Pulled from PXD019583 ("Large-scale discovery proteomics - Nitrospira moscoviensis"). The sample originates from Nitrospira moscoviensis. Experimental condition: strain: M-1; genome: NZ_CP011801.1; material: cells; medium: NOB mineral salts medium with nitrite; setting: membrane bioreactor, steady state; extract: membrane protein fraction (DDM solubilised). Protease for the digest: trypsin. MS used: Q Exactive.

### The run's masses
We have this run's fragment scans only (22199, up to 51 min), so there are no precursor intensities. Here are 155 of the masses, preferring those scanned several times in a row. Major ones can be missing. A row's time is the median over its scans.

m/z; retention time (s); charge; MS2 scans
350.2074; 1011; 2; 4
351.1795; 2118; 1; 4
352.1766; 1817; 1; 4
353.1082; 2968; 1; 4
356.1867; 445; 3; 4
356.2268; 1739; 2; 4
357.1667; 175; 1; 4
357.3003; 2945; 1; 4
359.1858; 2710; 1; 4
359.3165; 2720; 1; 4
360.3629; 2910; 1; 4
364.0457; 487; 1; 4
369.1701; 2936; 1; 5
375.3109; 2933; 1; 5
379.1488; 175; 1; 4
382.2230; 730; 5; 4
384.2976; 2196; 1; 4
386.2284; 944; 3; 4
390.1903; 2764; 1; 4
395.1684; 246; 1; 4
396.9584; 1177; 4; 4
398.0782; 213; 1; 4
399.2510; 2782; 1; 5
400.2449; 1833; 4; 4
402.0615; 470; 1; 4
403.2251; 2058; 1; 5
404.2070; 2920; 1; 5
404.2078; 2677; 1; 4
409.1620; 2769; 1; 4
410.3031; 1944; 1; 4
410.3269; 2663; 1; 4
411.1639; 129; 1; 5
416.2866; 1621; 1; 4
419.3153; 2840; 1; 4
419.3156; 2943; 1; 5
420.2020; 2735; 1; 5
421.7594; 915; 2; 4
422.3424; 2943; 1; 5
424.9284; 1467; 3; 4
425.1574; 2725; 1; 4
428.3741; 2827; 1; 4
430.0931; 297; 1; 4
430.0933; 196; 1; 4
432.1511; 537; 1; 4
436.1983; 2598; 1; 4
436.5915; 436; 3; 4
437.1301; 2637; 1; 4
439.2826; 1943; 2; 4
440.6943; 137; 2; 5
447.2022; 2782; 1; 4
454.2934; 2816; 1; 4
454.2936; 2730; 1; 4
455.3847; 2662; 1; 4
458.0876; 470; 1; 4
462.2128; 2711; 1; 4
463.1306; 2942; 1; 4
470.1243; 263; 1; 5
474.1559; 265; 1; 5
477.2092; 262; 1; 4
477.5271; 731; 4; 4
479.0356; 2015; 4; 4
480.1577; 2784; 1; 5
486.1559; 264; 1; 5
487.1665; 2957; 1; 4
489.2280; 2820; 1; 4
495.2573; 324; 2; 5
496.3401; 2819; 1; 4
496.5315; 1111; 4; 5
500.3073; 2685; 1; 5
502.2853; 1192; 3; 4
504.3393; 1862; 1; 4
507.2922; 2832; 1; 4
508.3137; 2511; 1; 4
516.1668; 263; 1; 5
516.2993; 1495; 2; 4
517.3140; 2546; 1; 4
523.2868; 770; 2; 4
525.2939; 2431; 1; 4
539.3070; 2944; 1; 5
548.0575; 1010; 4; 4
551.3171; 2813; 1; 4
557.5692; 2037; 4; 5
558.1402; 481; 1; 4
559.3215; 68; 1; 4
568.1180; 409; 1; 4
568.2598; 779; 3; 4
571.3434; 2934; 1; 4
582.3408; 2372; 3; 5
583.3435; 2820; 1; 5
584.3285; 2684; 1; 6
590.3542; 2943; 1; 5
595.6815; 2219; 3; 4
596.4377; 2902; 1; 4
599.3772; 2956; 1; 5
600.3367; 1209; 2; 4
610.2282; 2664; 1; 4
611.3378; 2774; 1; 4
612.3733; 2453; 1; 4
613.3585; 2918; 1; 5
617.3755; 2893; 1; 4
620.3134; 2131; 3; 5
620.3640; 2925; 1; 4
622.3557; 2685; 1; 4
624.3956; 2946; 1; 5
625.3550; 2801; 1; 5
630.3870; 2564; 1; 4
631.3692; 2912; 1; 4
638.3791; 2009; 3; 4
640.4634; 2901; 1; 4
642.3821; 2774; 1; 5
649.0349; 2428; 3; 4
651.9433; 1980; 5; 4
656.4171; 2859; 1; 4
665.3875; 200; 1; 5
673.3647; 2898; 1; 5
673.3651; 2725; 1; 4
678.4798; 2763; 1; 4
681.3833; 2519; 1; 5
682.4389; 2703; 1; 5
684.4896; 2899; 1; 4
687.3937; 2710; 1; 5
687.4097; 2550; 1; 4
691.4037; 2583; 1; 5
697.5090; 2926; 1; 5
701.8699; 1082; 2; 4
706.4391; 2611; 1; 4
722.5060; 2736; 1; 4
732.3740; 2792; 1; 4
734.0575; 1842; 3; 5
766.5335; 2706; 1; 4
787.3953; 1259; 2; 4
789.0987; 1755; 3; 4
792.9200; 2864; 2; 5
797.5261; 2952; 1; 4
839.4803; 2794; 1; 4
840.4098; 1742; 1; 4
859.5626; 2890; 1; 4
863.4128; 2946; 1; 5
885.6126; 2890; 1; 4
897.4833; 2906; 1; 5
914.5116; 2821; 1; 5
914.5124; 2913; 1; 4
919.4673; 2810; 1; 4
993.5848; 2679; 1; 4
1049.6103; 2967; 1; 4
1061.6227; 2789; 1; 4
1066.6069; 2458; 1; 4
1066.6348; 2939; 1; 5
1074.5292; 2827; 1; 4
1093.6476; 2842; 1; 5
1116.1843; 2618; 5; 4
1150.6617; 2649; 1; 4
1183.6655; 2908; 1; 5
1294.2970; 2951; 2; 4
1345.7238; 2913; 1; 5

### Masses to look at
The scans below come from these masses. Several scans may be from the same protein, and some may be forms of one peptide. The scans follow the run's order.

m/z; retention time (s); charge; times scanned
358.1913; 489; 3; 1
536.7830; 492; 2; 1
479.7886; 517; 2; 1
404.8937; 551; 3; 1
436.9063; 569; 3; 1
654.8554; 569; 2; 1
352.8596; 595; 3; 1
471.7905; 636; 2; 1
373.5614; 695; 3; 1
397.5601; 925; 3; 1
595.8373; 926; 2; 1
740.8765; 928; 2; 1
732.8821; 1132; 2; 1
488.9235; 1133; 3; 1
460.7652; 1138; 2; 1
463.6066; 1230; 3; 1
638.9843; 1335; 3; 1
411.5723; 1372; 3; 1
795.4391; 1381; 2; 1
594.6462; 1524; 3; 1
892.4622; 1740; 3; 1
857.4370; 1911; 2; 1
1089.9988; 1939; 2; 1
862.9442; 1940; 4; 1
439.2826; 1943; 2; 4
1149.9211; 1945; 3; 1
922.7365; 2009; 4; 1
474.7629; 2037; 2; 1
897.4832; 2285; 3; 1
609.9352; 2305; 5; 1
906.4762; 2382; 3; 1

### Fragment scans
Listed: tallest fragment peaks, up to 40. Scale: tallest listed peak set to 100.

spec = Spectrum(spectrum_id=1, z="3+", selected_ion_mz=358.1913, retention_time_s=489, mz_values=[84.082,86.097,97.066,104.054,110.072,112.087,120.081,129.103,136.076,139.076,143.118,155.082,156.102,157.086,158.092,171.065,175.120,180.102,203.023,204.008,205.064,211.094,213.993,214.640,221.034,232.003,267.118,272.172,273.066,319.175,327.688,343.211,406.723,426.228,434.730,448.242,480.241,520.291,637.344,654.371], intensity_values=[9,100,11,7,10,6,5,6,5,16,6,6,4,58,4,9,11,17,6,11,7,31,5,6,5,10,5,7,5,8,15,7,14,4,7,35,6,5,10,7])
Call: IM(ox)GTPERPR [99%]
Protein: Large ribosomal subunit protein uL18 (rplR, A0A0K2G9N2)
Peak assignments:
86.10: immonium L/I
104.05: immonium M
112.09: immonium R-NH3
158.09: y1-NH3
175.12: y1
214.64: y3^2
272.17: y2
319.18: y5-NH3^2
327.69: y5^2
406.72: y7^2
448.24: y8-CH4SO^2
480.24: y8^2
637.34: y5-NH3
654.37: y5

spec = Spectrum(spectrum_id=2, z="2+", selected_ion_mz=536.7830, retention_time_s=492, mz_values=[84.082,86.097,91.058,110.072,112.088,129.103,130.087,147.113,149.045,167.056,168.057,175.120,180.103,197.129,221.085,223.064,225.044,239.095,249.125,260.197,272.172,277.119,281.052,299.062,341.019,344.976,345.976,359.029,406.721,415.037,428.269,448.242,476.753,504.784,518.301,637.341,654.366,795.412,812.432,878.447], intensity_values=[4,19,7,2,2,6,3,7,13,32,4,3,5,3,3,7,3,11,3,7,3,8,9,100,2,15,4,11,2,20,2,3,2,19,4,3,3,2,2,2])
The same neutral mass as scan 1, in a different charge state and at about the same time. The peaks in common include that scan's y1, y2, y5 and y7^2.
Call: IM(ox)GTPERPR [90%]
Protein: Large ribosomal subunit protein uL18 (rplR, A0A0K2G9N2)
Peak assignments:
86.10: immonium L/I
112.09: immonium R-NH3
175.12: y1
197.13: b2-CH4SO
272.17: y2
406.72: y7^2
428.27: y3
504.78: precursor-CH4SO^2
637.34: y5-NH3
654.37: y5
795.41: y7-NH3
812.43: y7

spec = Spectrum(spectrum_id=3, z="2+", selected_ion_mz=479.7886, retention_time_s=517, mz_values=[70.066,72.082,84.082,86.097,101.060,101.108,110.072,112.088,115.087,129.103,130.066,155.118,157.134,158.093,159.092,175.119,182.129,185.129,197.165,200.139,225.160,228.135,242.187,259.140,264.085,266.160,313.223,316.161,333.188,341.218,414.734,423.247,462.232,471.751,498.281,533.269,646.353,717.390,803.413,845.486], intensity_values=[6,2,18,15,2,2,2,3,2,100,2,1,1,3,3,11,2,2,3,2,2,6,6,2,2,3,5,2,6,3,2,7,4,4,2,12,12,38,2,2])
Call: IKALAEASR [99%]
Protein: Large ribosomal subunit protein uL18 (rplR, A0A0K2G9N2)
Peak assignments:
84.08: immonium K-NH3
86.10: immonium L/I
101.11: immonium K
112.09: immonium R-NH3
157.13: internal AL-CO
158.09: y1-NH3
175.12: y1
185.13: internal AL
200.14: internal KA
225.16: b2-NH3
242.19: b2
313.22: b3
316.16: y3-NH3
333.19: y3
414.73: y8-NH3^2
423.25: y8^2
462.23: y4
533.27: y5
646.35: y6
717.39: y7
845.49: y8

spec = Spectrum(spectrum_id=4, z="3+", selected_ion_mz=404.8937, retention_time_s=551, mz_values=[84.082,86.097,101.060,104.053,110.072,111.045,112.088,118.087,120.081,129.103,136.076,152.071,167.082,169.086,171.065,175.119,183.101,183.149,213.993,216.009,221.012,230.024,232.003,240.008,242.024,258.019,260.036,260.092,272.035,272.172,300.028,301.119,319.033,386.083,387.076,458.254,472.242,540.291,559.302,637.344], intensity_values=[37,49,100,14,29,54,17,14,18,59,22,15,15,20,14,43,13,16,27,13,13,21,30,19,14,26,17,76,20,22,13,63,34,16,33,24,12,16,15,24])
Call: RIMGTPERPR [99%]
Protein: Large ribosomal subunit protein uL18 (rplR, A0A0K2G9N2)
Peak assignments:
86.10: immonium L/I
104.05: immonium M
112.09: immonium R-NH3
175.12: y1
272.17: y2
458.25: b4
472.24: y8^2
540.29: y4-NH3
559.30: b5
637.34: y5-NH3

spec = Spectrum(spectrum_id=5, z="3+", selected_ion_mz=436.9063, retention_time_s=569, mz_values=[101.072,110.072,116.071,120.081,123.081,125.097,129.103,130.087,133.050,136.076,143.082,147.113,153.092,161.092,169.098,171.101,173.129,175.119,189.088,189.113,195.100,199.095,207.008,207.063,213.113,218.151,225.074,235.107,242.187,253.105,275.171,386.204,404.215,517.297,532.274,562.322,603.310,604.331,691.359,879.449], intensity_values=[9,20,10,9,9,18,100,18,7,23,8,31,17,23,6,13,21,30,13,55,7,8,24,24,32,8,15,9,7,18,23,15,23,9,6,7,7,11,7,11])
Call: TSLKSTSSIEGAK [99%]
Protein: Large ribosomal subunit protein uL18 (rplR, A0A0K2G9N2)
Peak assignments:
129.10: y1-H2O
130.09: y1-NH3
147.11: y1
161.09: a2
189.09: b2
218.15: y2
275.17: y3
386.20: y4-H2O
404.22: y4
517.30: b5
604.33: y6
691.36: y7
879.45: y9

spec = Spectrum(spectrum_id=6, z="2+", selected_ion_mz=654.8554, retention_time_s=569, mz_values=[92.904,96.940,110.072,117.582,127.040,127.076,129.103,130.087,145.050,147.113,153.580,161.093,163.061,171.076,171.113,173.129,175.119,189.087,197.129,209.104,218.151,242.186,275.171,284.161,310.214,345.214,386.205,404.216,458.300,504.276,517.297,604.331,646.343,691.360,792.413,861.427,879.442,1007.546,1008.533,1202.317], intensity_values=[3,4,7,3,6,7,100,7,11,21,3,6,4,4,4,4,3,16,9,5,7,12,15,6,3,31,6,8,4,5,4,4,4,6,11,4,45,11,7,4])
Same neutral mass as scan 5, at another charge and at about the same time. Recurring here: scan 5's b5, y1, y2, y3, y4, y6, y7 and y9.
Call: TSLKSTSSIEGAK [99%]
Protein: Large ribosomal subunit protein uL18 (rplR, A0A0K2G9N2)
Peak assignments:
129.10: y1-H2O
130.09: y1-NH3
147.11: y1
161.09: a2
171.08: b2-H2O
189.09: b2
218.15: y2
242.19: internal LK
275.17: y3
284.16: b3-H2O
386.21: y4-H2O
404.22: y4
504.28: y10^2
517.30: b5
604.33: y6
646.34: precursor-NH3^2
691.36: y7
792.41: b8
861.43: y9-H2O
879.44: y9
1007.55: y10

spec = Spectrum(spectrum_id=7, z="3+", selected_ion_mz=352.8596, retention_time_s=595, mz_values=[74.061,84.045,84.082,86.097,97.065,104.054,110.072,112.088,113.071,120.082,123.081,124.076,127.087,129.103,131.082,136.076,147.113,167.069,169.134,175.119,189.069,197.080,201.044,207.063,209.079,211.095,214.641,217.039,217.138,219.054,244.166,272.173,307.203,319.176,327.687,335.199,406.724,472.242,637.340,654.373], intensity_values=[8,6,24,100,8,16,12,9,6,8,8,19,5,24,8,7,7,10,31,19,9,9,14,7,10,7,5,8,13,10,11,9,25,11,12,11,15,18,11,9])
Against scan 2, the neutral mass is about 15.99 Da lighter. Shared peaks include scan 2's y1, y2, y5 and y7^2.
Call: IMGTPERPR [99%]
Protein: Large ribosomal subunit protein uL18 (rplR, A0A0K2G9N2)
Peak assignments:
74.06: immonium T
84.05: immonium E-H2O
86.10: immonium L/I
104.05: immonium M
112.09: immonium R-NH3
175.12: y1
189.07: internal MG
214.64: y3^2
217.14: a2
272.17: y2
319.18: y5-NH3^2
327.69: y5^2
406.72: y7^2
472.24: y8^2
637.34: y5-NH3
654.37: y5

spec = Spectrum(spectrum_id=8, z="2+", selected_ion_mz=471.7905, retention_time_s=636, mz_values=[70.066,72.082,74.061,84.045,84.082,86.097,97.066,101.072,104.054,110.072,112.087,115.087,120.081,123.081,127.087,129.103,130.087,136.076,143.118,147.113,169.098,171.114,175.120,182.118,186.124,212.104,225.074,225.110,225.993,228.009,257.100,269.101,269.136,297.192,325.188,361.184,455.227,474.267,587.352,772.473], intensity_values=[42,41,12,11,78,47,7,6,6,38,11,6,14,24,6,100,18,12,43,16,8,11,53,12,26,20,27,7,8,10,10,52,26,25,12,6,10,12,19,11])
Call: AVGKLLADR [99%]
Protein: Large ribosomal subunit protein uL18 (rplR, A0A0K2G9N2)
Peak assignments:
72.08: immonium V
84.08: immonium K-NH3
86.10: immonium L/I
112.09: immonium R-NH3
143.12: a2
171.11: b2
175.12: y1
361.18: y3
474.27: y4
587.35: y5
772.47: y7

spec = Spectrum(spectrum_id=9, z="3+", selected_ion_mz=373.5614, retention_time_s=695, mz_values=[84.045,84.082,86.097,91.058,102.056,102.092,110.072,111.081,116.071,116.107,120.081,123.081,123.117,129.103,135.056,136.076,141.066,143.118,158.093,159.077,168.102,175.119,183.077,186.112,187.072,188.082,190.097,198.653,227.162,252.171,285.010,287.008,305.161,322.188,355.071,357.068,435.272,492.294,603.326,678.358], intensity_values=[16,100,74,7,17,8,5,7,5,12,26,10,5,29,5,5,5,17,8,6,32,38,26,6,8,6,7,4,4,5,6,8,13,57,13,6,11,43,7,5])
Call: KKLAGEGLFR [99%]
Protein: Small ribosomal subunit protein bS21 (rpsU, A0A0K2GJ41)
Peak assignments:
84.05: immonium E-H2O
84.08: immonium K-NH3
86.10: immonium L/I
102.06: immonium E
120.08: immonium F
129.10: b2^2
158.09: y1-NH3
159.08: internal GE-CO
175.12: y1
187.07: internal GE
305.16: y2-NH3
322.19: y2
435.27: y3
492.29: y4
603.33: y5-H2O
678.36: y6

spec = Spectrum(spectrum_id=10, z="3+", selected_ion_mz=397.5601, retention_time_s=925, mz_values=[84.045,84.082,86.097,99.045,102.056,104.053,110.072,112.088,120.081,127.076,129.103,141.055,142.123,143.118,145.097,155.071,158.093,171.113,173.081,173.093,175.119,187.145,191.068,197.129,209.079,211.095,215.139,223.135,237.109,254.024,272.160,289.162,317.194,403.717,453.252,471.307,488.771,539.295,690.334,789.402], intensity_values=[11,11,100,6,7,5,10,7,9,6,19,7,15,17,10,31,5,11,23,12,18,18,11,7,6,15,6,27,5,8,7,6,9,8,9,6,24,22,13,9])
Call: ITAVVFDRGGR [99%]
Protein: Large ribosomal subunit protein uL18 (rplR, A0A0K2G9N2)
Peak assignments:
86.10: immonium L/I
112.09: immonium R-NH3
120.08: immonium F
143.12: internal AV-CO
145.10: internal TA-CO
158.09: y1-NH3
171.11: internal AV
173.09: internal TA
175.12: y1
187.15: a2
197.13: b2-H2O
215.14: b2
223.14: y4^2
272.16: internal TAV
289.16: y3
403.72: y7^2
453.25: y8^2
488.77: y9^2
539.30: y10^2
690.33: y6-NH3
789.40: y7-NH3

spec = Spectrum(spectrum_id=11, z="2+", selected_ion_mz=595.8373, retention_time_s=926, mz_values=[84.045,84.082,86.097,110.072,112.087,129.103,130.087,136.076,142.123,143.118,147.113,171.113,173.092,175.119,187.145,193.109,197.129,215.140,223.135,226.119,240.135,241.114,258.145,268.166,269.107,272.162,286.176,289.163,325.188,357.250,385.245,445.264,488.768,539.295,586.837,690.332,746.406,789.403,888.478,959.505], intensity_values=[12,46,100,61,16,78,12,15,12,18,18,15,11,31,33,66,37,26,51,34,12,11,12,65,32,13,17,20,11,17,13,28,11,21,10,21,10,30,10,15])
The same neutral mass as scan 10, in a different charge state and at about the same time. Shared peaks include that scan's b2, y1, y3, y9^2 and y10^2.
Call: ITAVVFDRGGR [99%]
Protein: Large ribosomal subunit protein uL18 (rplR, A0A0K2G9N2)
Peak assignments:
86.10: immonium L/I
112.09: immonium R-NH3
143.12: internal AV-CO
171.11: internal AV
173.09: internal TA
175.12: y1
187.15: a2
197.13: b2-H2O
215.14: b2
268.17: b3-H2O
272.16: internal TAV
286.18: b3
289.16: y3
357.25: a4
385.25: b4
445.26: y4
488.77: y9^2
539.30: y10^2
586.84: precursor-H2O^2
690.33: y6-NH3
746.41: b7
789.40: y7-NH3
888.48: y8-NH3
959.51: y9-NH3

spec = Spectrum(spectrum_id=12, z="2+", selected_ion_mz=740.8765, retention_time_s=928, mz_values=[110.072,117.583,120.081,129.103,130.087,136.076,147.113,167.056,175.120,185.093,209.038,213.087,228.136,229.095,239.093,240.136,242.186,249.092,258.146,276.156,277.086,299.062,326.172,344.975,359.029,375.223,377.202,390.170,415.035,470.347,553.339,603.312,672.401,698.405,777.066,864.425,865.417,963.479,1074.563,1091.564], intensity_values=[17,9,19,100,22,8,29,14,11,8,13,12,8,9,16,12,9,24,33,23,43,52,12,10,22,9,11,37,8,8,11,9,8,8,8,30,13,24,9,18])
Call: M(ox)EIKVFNNNVEK [99%]
Protein: Small ribosomal subunit protein bS21 (rpsU, A0A0K2GJ41)
Peak assignments:
120.08: immonium F
129.10: y1-H2O
130.09: y1-NH3
147.11: y1
213.09: b2-CH4SO
229.10: internal NN
242.19: internal IK
249.09: a2
258.15: y2-H2O
276.16: y2
277.09: b2
326.17: b3-CH4SO
375.22: y3
390.17: b3
553.34: b5-CH4SO
603.31: y5
864.43: y7
963.48: y8
1074.56: y9-NH3

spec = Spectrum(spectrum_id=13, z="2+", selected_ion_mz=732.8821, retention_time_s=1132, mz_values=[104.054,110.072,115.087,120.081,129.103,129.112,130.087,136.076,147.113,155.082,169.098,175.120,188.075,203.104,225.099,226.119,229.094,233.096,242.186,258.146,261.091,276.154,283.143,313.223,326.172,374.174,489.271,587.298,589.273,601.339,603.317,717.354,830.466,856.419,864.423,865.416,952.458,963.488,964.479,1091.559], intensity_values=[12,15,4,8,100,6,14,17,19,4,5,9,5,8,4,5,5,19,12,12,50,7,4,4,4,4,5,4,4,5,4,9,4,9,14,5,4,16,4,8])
Relative to scan 12, the neutral mass is about 15.99 Da lighter. Recurring here: that scan's y1, y2, y5, y7 and y8. Shifted by that mass: that scan's b2 to 261.09, b3 to 374.17.
Call: MEIKVFNNNVEK [99%]
Protein: Small ribosomal subunit protein bS21 (rpsU, A0A0K2GJ41)
Peak assignments:
104.05: immonium M
120.08: immonium F
129.10: y1-H2O
130.09: y1-NH3
147.11: y1
229.09: internal NN
233.10: a2
242.19: internal IK
258.15: y2-H2O
261.09: b2
276.15: y2
374.17: b3
489.27: y4
601.34: b5
603.32: y5
717.35: y6
864.42: y7
963.49: y8

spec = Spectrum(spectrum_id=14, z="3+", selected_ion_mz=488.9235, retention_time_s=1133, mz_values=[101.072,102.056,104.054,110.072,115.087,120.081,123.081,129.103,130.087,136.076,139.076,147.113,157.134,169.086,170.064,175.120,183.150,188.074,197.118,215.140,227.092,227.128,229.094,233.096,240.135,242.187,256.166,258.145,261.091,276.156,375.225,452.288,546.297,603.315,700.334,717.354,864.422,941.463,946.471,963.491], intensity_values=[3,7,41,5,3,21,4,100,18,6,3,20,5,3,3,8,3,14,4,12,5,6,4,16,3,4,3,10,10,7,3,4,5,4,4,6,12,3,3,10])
Same neutral mass as scan 13, at another charge and at about the same time. Shared peaks include scan 13's b2, y1, y2, y5, y6, y7 and y8.
Call: MEIKVFNNNVEK [99%]
Protein: Small ribosomal subunit protein bS21 (rpsU, A0A0K2GJ41)
Peak assignments:
102.06: immonium E
104.05: immonium M
120.08: immonium F
129.10: y1-H2O
130.09: y1-NH3
147.11: y1
229.09: internal NN
233.10: a2
242.19: internal IK
258.15: y2-H2O
261.09: b2
276.16: y2
375.23: y3
546.30: y9^2
603.32: y5
700.33: y6-NH3
717.35: y6
864.42: y7
946.47: y8-NH3
963.49: y8

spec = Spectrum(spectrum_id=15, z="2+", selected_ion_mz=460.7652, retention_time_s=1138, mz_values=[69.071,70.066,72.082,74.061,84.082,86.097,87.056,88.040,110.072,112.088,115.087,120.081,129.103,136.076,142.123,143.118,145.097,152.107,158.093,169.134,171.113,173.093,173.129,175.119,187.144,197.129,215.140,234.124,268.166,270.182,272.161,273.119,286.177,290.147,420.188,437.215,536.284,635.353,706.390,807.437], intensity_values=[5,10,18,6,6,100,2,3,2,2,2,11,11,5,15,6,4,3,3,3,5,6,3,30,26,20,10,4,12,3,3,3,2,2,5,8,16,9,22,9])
Compared with scan 11, the neutral mass is about 270.14 Da lighter. Shared peaks include scan 11's b2, b3 and y1.
Call: ITAVVFDR [99%]
Protein: Large ribosomal subunit protein uL18 (rplR, A0A0K2G9N2)
Peak assignments:
72.08: immonium V
74.06: immonium T
86.10: immonium L/I
88.04: immonium D
112.09: immonium R-NH3
120.08: immonium F
143.12: internal AV-CO
145.10: internal TA-CO
158.09: y1-NH3
171.11: internal AV
173.09: internal TA
175.12: y1
187.14: a2
197.13: b2-H2O
215.14: b2
268.17: b3-H2O
270.18: internal AVV
272.16: internal TAV
273.12: y2-NH3
286.18: b3
290.15: y2
420.19: y3-NH3
437.22: y3
536.28: y4
635.35: y5
706.39: y6
807.44: y7

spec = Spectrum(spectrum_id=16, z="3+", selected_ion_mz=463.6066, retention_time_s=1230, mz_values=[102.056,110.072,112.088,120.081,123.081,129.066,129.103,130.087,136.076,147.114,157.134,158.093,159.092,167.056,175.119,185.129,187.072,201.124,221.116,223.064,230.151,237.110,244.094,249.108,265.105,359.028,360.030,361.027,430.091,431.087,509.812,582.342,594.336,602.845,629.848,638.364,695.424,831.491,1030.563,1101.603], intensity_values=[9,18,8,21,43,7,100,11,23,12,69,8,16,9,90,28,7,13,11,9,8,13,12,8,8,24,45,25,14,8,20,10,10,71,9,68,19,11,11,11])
Call: LAGEGLFRELKR [90%]
Protein: Small ribosomal subunit protein bS21 (rpsU, A0A0K2GJ41)
Peak assignments:
102.06: immonium E
112.09: immonium R-NH3
120.08: immonium F
129.07: internal AG
157.13: a2
158.09: y1-NH3
175.12: y1
185.13: b2
187.07: internal GE
244.09: internal GEG
509.81: y8^2
594.34: y10-NH3^2
602.85: y10^2
629.85: y11-NH3^2
638.36: y11^2
831.49: y6-NH3

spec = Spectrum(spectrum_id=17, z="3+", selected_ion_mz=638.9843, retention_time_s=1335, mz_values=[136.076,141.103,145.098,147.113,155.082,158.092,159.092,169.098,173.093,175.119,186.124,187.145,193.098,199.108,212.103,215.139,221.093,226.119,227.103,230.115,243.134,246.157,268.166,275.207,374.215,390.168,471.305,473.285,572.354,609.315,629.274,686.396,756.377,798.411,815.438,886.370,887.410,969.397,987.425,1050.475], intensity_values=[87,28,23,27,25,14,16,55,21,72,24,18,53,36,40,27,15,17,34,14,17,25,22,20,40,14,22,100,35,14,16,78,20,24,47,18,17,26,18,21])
Call: GYAAHEQETLENVVQAR [99%]
Protein: LemA family protein (NITMOv2_4640, A0A0K2GJ93)
Peak assignments:
136.08: immonium Y
158.09: y1-NH3
175.12: y1
187.15: internal TL-CO
193.10: a2
215.14: internal TL
221.09: b2
243.13: internal LE
246.16: y2
374.22: y3
473.29: y4
572.35: y5
629.27: b6
686.40: y6
798.41: y7-NH3
815.44: y7
886.37: b8
987.43: b9

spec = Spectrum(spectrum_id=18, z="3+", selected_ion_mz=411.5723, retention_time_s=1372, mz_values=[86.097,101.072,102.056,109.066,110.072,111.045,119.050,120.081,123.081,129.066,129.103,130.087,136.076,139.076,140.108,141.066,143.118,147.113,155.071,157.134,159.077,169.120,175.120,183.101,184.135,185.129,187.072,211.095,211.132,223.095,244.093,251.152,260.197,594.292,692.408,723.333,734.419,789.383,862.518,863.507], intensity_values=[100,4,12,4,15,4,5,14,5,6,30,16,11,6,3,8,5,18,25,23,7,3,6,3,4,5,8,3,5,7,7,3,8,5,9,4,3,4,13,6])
Call: LAGEGLFRELK [99%]
Protein: Small ribosomal subunit protein bS21 (rpsU, A0A0K2GJ41)
Peak assignments:
86.10: immonium L/I
101.07: internal AG-CO
102.06: immonium E
120.08: immonium F
129.07: internal AG
129.10: y1-H2O
130.09: y1-NH3
147.11: y1
157.13: a2
159.08: internal GE-CO
185.13: b2
187.07: internal GE
244.09: internal GEG
260.20: y2
692.41: y5
862.52: y7

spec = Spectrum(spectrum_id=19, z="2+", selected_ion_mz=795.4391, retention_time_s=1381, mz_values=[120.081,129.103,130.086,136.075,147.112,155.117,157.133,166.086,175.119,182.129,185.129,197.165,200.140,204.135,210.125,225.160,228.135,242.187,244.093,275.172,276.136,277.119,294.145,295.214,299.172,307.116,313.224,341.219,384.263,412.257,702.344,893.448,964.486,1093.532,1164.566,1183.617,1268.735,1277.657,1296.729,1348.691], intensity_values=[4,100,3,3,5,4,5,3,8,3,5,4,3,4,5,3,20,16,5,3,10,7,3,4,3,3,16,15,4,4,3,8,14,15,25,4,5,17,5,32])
Against scan 3, the neutral mass is about 631.30 Da heavier. Shared peaks include that scan's b2 and b3. Shifted by that mass: that scan's y3 to 964.49 (y9 here), y4 to 1093.53 (y10 here), y5 to 1164.57 (y11 here), y6 to 1277.66 (y12 here), y7 to 1348.69 (y13 here).
Call: IKALAEASREGGLQF [99%]
Protein: Large ribosomal subunit protein uL18 (rplR, A0A0K2G9N2)
Peak assignments:
120.08: immonium F
157.13: internal AL-CO
166.09: y1
185.13: internal AL
200.14: internal KA
225.16: b2-NH3
228.14: internal GGL
242.19: b2
244.09: internal EGG
276.14: y2-H2O
277.12: y2-NH3
294.15: y2
295.21: b3-H2O
299.17: internal GLQ
313.22: b3
384.26: internal KALA
893.45: y8
964.49: y9
1093.53: y10
1164.57: y11
1268.74: a13
1277.66: y12
1296.73: b13
1348.69: y13

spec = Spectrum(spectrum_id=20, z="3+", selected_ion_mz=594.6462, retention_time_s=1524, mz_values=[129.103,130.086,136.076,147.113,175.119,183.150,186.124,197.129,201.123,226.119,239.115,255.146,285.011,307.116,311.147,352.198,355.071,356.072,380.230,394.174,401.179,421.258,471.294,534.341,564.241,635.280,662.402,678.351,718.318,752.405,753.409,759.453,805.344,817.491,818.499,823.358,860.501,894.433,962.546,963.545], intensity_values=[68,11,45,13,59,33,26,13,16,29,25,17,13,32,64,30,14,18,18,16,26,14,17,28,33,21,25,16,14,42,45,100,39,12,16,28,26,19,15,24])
Call: REDYATSVTPQLFVR [99%]
Protein: Porin (NITMOv2_3414, A0A0K2GFS7)
Peak assignments:
136.08: immonium Y
175.12: y1
201.12: internal VT
226.12: internal PQ
380.23: y6^2
401.18: b3
421.26: y3
534.34: y4
564.24: b4
635.28: b5
662.40: y5
718.32: b6-H2O
759.45: y6
805.34: b7-H2O
823.36: b7
860.50: y7
Probable co-eluting peptide: THLPVIGVPIPTEHLR (3+), giving b2 239.12, b3 352.20, y6 752.41, b8 817.49, y8 962.55

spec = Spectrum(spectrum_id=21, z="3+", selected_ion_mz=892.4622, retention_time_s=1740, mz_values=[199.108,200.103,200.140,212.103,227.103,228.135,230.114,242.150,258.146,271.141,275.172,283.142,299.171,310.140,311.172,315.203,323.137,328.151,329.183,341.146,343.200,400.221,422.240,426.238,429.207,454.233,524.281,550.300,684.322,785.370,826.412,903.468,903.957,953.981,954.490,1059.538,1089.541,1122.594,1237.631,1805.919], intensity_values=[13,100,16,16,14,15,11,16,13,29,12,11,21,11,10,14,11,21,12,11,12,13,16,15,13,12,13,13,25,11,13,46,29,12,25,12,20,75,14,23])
Call: AQATGIQVTPETLQDPAKFEQFQK [99%]
Protein: LemA family protein (NITMOv2_4640, A0A0K2GJ93)
Peak assignments:
199.11: internal TP
200.10: b2
200.14: internal AK
212.10: internal ATG-H2O
227.10: internal PE
228.14: internal QV
230.11: internal ATG
242.15: internal IQ
258.15: y2-NH3
271.14: b3
275.17: y2
299.17: internal GIQ
310.14: internal TPE-H2O
311.17: internal QVT-H2O
328.15: internal TPE
329.18: internal QVT
341.15: internal QDP
343.20: internal TLQ
400.22: internal TGIQ
422.24: y3
426.24: internal QVTP
429.21: b5
454.23: internal LQDP
524.28: b6-H2O
550.30: y4
684.32: internal PETLQD
826.41: y6
903.47: y15^2
953.98: y16^2
954.49: y16^2+i
1122.59: y9
1237.63: y10
1805.92: y15

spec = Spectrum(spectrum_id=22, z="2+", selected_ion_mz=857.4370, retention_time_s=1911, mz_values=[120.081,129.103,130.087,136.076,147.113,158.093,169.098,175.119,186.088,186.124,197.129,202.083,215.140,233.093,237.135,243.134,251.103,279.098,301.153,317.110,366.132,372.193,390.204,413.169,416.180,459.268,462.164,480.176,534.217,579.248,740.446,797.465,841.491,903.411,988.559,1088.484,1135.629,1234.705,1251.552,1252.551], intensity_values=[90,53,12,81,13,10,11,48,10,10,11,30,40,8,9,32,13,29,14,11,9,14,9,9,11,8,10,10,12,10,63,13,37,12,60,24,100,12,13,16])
Call: YDSNVFFTPAIQGVR [99%]
Protein: Porin (NITMOv2_3414, A0A0K2GFS7)
Peak assignments:
120.08: immonium F
136.08: immonium Y
158.09: y1-NH3
169.10: internal PA
175.12: y1
186.09: internal QG
202.08: internal SN
251.10: a2
279.10: b2
301.15: internal SNV
317.11: internal DSN
366.13: b3
416.18: internal DSNV
459.27: y4
462.16: b4-H2O
480.18: b4
579.25: b5
740.45: y7
841.49: y8
988.56: y9
1135.63: y10
1234.71: y11

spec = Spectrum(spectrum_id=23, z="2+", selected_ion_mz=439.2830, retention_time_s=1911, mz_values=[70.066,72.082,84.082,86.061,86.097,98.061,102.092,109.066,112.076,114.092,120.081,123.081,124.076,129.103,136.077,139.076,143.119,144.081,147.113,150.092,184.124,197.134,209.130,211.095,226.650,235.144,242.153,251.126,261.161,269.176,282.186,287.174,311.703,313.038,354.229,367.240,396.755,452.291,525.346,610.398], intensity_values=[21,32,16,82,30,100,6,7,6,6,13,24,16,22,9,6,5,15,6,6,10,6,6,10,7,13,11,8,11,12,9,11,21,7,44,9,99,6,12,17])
Call: no confident match

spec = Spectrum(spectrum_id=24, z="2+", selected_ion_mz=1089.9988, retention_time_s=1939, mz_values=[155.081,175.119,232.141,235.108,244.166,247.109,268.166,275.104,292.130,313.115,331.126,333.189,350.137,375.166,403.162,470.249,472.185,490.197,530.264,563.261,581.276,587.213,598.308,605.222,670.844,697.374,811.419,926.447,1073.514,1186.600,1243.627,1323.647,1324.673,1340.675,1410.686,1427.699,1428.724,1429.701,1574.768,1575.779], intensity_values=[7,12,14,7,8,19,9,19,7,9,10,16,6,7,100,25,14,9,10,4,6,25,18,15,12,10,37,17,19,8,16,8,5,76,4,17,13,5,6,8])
Call: (pyro)-QYQSDFSPGLFDNVQHTGR [99%]
Protein: Porin (NITMOv2_3414, A0A0K2GFS7)
Peak assignments:
155.08: internal PG
175.12: y1
232.14: y2
235.11: internal FS
247.11: a2
268.17: internal PGL
275.10: b2
292.13: internal YQ
313.12: internal QSD-H2O
331.13: internal QSD
333.19: y3
350.14: internal SDF
375.17: a3
403.16: b3
470.25: y4
472.19: b4-H2O
490.20: b4
530.26: internal PGLFD
581.28: y5-NH3
587.21: b5-H2O
598.31: y5
605.22: b5
670.84: y12^2
697.37: y6
811.42: y7
926.45: y8
1073.51: y9
1186.60: y10
1243.63: y11
1323.65: y12-NH3
1340.68: y12
1410.69: y13-NH3
1427.70: y13
1574.77: y14
1575.78: y14+i

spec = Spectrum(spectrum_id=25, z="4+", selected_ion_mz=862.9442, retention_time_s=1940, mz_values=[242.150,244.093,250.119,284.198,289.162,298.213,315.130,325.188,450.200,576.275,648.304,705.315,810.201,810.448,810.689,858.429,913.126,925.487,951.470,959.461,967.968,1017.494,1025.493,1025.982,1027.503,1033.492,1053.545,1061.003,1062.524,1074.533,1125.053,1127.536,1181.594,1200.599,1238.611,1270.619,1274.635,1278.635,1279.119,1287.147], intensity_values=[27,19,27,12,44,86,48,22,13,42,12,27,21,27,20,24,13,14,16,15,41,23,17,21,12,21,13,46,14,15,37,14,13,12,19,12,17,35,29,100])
Call: LIAVAENYPNLKADQNFRDLQSQLEGTENR with an M+2 precursor [80%]; alternatively LIAVAEN(deam)YPNLKADQNFRDLQSQLEGTENR with an M+1 precursor [5%]
Protein: LemA family protein (NITMOv2_4640, A0A0K2GJ93)
Peak assignments (best match):
242.15: internal LQ
244.09: internal EN
284.20: internal IAV
289.16: y2
298.21: b3
315.13: internal AEN
325.19: internal PNL
576.28: y5
705.32: y6
858.43: y22^3
959.46: y16-NH3^2
967.97: y16^2
1017.49: y26^3
1025.49: y17^2
1033.49: y9
1061.00: y18^2
1125.05: y19^2
1181.59: y20^2
1238.61: y21^2
1274.64: y11
1278.64: y22-NH3^2
1287.15: y22^2

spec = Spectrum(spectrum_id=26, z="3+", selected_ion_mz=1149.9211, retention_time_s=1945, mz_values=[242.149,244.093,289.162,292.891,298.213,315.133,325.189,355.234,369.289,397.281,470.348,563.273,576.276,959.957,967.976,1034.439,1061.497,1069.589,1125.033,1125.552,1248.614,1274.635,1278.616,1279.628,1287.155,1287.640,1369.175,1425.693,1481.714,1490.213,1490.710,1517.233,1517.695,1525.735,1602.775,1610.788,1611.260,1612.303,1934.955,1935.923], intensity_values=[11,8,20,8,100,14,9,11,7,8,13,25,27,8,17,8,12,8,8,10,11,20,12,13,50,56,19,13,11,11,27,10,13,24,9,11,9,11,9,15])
Call: LIAVAENYPNLKADQNFRDLQSQLEGTENR with an M+1 precursor [90%]
Protein: LemA family protein (NITMOv2_4640, A0A0K2GJ93)
Peak assignments:
242.15: internal LQ
244.09: internal EN
289.16: y2
298.21: b3
315.13: internal AEN
325.19: internal PNL
355.23: internal IAVA
369.29: a4
397.28: b4
576.28: y5
967.98: y16^2
1274.64: y11
1278.62: y22-NH3^2
1287.16: y22^2
1425.69: y24^2
1481.71: y25-NH3^2
1490.21: y25^2
1490.71: y25^2+i
1517.23: y26-NH3^2
1525.74: y26^2
1610.79: y28^2
1934.96: y16

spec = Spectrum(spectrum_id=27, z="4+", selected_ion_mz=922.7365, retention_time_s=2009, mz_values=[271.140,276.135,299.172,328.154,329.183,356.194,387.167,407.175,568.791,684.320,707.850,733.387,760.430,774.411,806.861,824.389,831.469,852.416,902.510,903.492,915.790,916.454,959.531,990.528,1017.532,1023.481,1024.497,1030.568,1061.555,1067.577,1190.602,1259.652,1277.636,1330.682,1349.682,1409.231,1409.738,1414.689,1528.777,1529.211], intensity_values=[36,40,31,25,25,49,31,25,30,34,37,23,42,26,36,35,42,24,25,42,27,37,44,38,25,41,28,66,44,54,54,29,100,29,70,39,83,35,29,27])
Call: AQATGIQVTPETLQDPAKFEQFQKAQAGLSSALGR with an M+1 precursor [55%]
Protein: LemA family protein (NITMOv2_4640, A0A0K2GJ93), if the peptide is right
Peak assignments:
271.14: b3
299.17: internal GIQ
329.18: internal QVT
684.32: internal PETLQD
760.43: y8
831.47: y9
959.53: y10
1030.57: y11
1067.58: y20^2
1409.23: y26^2
1409.74: y26^2+i

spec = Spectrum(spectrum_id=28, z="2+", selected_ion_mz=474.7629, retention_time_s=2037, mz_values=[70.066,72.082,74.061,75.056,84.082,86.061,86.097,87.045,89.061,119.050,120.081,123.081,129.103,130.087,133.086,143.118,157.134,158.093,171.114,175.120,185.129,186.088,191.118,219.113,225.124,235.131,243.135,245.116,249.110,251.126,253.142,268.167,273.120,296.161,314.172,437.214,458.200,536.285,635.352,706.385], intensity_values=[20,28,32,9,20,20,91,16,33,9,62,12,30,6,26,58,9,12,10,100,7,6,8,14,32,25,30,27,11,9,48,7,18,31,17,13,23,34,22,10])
Against scan 15, this peptide measures about 28.00 Da heavier. Shared peaks include that scan's y1, y3, y4, y5 and y6. Moved by the same mass: scan 15's b2 to 243.14, b3 to 314.17.
Call: (fo)-ITAVVFDR [90%]
Protein: Large ribosomal subunit protein uL18 (rplR, A0A0K2G9N2)
Peak assignments:
72.08: immonium V
74.06: immonium T
86.10: immonium L/I
120.08: immonium F
143.12: internal AV-CO
158.09: y1-NH3
171.11: internal AV
175.12: y1
225.12: b2-H2O
243.14: b2
273.12: y2-NH3
296.16: b3-H2O
314.17: b3
437.21: y3
536.29: y4
635.35: y5
706.39: y6

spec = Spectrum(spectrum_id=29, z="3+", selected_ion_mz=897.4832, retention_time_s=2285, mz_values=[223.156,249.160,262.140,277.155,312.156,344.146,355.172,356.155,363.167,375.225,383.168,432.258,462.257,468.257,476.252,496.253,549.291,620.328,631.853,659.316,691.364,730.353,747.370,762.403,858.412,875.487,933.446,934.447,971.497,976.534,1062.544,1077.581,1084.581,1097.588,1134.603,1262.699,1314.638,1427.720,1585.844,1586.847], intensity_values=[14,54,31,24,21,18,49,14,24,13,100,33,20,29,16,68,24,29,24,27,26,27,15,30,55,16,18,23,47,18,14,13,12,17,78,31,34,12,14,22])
Call: SSAHIYAQIIDDIKGTTLAAASSLDK with an M+1 precursor [99%]
Protein: Large ribosomal subunit protein uL18 (rplR, A0A0K2G9N2)
Peak assignments:
249.16: internal IY-CO
262.14: y2
277.16: internal IY
344.15: internal IDD
355.17: a4
363.17: internal YAQ
375.23: y3
383.17: b4
462.26: y4
468.26: a5
476.25: internal IYAQ
496.25: b5
549.29: y5
620.33: y6
631.85: y13^2
659.32: b6
691.36: y7
730.35: b7
762.40: y8
858.41: b8
875.49: y9
971.50: b9
976.53: y10
1077.58: y11
1084.58: b10
1097.59: y21^2
1134.60: y12
1262.70: y13
1314.64: b12
1427.72: b13

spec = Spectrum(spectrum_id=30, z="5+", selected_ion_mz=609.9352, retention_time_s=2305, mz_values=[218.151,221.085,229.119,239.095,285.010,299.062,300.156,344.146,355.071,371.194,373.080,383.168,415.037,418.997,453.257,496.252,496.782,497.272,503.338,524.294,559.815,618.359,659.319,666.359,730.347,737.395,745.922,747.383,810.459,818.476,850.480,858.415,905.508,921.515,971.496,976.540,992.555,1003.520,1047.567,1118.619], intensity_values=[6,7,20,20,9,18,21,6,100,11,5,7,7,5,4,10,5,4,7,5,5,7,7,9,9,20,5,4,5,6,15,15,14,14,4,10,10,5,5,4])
Call: SSAHIYAQIIDDIKGTTLAAASSLDKSLR [90%]
Protein: Large ribosomal subunit protein uL18 (rplR, A0A0K2G9N2)
Peak assignments:
344.15: internal IDD
383.17: b4
453.26: y8^2
496.25: b5
503.34: y4
524.29: y10^2
559.82: y11^2
618.36: y5
659.32: b6
730.35: b7
737.40: y15-NH3^2
745.92: y15^2
818.48: y7
858.42: b8
905.51: y8
971.50: b9
976.54: y9
1118.62: y11

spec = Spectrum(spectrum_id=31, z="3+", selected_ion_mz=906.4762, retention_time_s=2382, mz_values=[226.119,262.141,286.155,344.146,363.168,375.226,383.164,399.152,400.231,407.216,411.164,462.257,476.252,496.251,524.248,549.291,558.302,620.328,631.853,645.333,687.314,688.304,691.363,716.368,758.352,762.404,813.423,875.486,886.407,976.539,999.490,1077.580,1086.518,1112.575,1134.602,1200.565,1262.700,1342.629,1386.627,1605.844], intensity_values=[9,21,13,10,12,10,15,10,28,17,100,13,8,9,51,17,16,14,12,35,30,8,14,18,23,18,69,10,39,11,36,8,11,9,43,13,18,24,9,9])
Call: (fo)-SSAHIYAQIIDDIKGTTLAAASSLDK [85%]
Protein: Large ribosomal subunit protein uL18 (rplR, A0A0K2G9N2)
Peak assignments:
262.14: y2
344.15: internal IDD
363.17: internal YAQ
375.23: y3
411.16: b4
462.26: y4
476.25: internal IYAQ
496.25: a5
524.25: b5
549.29: y5
620.33: y6
631.85: y13^2
687.31: b6
691.36: y7
758.35: b7
762.40: y8
875.49: y9
886.41: b8
976.54: y10
999.49: b9
1077.58: y11
1112.58: b10
1134.60: y12
1262.70: y13
1342.63: b12
1605.84: y16

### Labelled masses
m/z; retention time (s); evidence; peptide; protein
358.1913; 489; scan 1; IM(ox)GTPERPR; rplR
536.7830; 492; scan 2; IM(ox)GTPERPR; rplR
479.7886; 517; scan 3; IKALAEASR; rplR
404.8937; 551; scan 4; RIMGTPERPR; rplR
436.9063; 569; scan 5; TSLKSTSSIEGAK; rplR
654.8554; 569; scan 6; TSLKSTSSIEGAK; rplR
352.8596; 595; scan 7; IMGTPERPR; rplR
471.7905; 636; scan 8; AVGKLLADR; rplR
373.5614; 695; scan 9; KKLAGEGLFR; rpsU
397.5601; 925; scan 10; ITAVVFDRGGR; rplR
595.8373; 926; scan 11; ITAVVFDRGGR; rplR
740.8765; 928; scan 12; M(ox)EIKVFNNNVEK; rpsU
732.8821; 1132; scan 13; MEIKVFNNNVEK; rpsU
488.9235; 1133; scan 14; MEIKVFNNNVEK; rpsU
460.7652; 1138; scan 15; ITAVVFDR; rplR
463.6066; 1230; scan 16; LAGEGLFRELKR; rpsU
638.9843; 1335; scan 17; GYAAHEQETLENVVQAR; LemA family protein (A0A0K2GJ93)
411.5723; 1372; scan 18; LAGEGLFRELK; rpsU
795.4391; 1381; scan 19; IKALAEASREGGLQF; rplR
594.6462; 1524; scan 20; REDYATSVTPQLFVR; Porin (A0A0K2GFS7)
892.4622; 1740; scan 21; AQATGIQVTPETLQDPAKFEQFQK; LemA family protein (A0A0K2GJ93)
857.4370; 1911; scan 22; YDSNVFFTPAIQGVR; Porin (A0A0K2GFS7)
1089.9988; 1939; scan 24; (pyro)-QYQSDFSPGLFDNVQHTGR; Porin (A0A0K2GFS7)
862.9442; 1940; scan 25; LIAVAENYPNLKADQNFRDLQSQLEGTENR with an M+2 precursor (uncertain); LemA family protein (A0A0K2GJ93)
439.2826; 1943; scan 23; not assigned; -
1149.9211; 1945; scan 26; LIAVAENYPNLKADQNFRDLQSQLEGTENR with an M+1 precursor; LemA family protein (A0A0K2GJ93)
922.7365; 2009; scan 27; AQATGIQVTPETLQDPAKFEQFQKAQAGLSSALGR with an M+1 precursor (uncertain); LemA family protein (A0A0K2GJ93), if the peptide is right
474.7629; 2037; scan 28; (fo)-ITAVVFDR; rplR
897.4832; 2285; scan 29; SSAHIYAQIIDDIKGTTLAAASSLDK with an M+1 precursor; rplR
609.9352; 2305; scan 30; SSAHIYAQIIDDIKGTTLAAASSLDKSLR; rplR
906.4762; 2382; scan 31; (fo)-SSAHIYAQIIDDIKGTTLAAASSLDK; rplR

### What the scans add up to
- Scans 1, 2, 3, 4, 5, 6, 7, 8, 10, 11, 15, 19, 28, 29, 30 and 31: 10 peptides of Large ribosomal subunit protein uL18 (rplR, A0A0K2G9N2). These scans cover residues 20-29, 35-85, 91-101 and 107-121 of its 121 residues.
- Scans 9, 12, 13, 14, 16 and 18: 4 peptides of Small ribosomal subunit protein bS21 (rpsU, A0A0K2GJ41). These scans cover residues 1-12 and 19-32 of its 64 residues.
- Scans 17, 21, 25 and 26: 3 peptides of LemA family protein (NITMOv2_4640, A0A0K2GJ93). These scans cover residues 62-102 and 114-143 of its 199 residues. Scan 27 may belong here too.
- Scans 20, 22 and 24: 3 peptides of Porin (NITMOv2_3414, A0A0K2GFS7). These scans cover residues 104-133 and 268-286 of its 491 residues.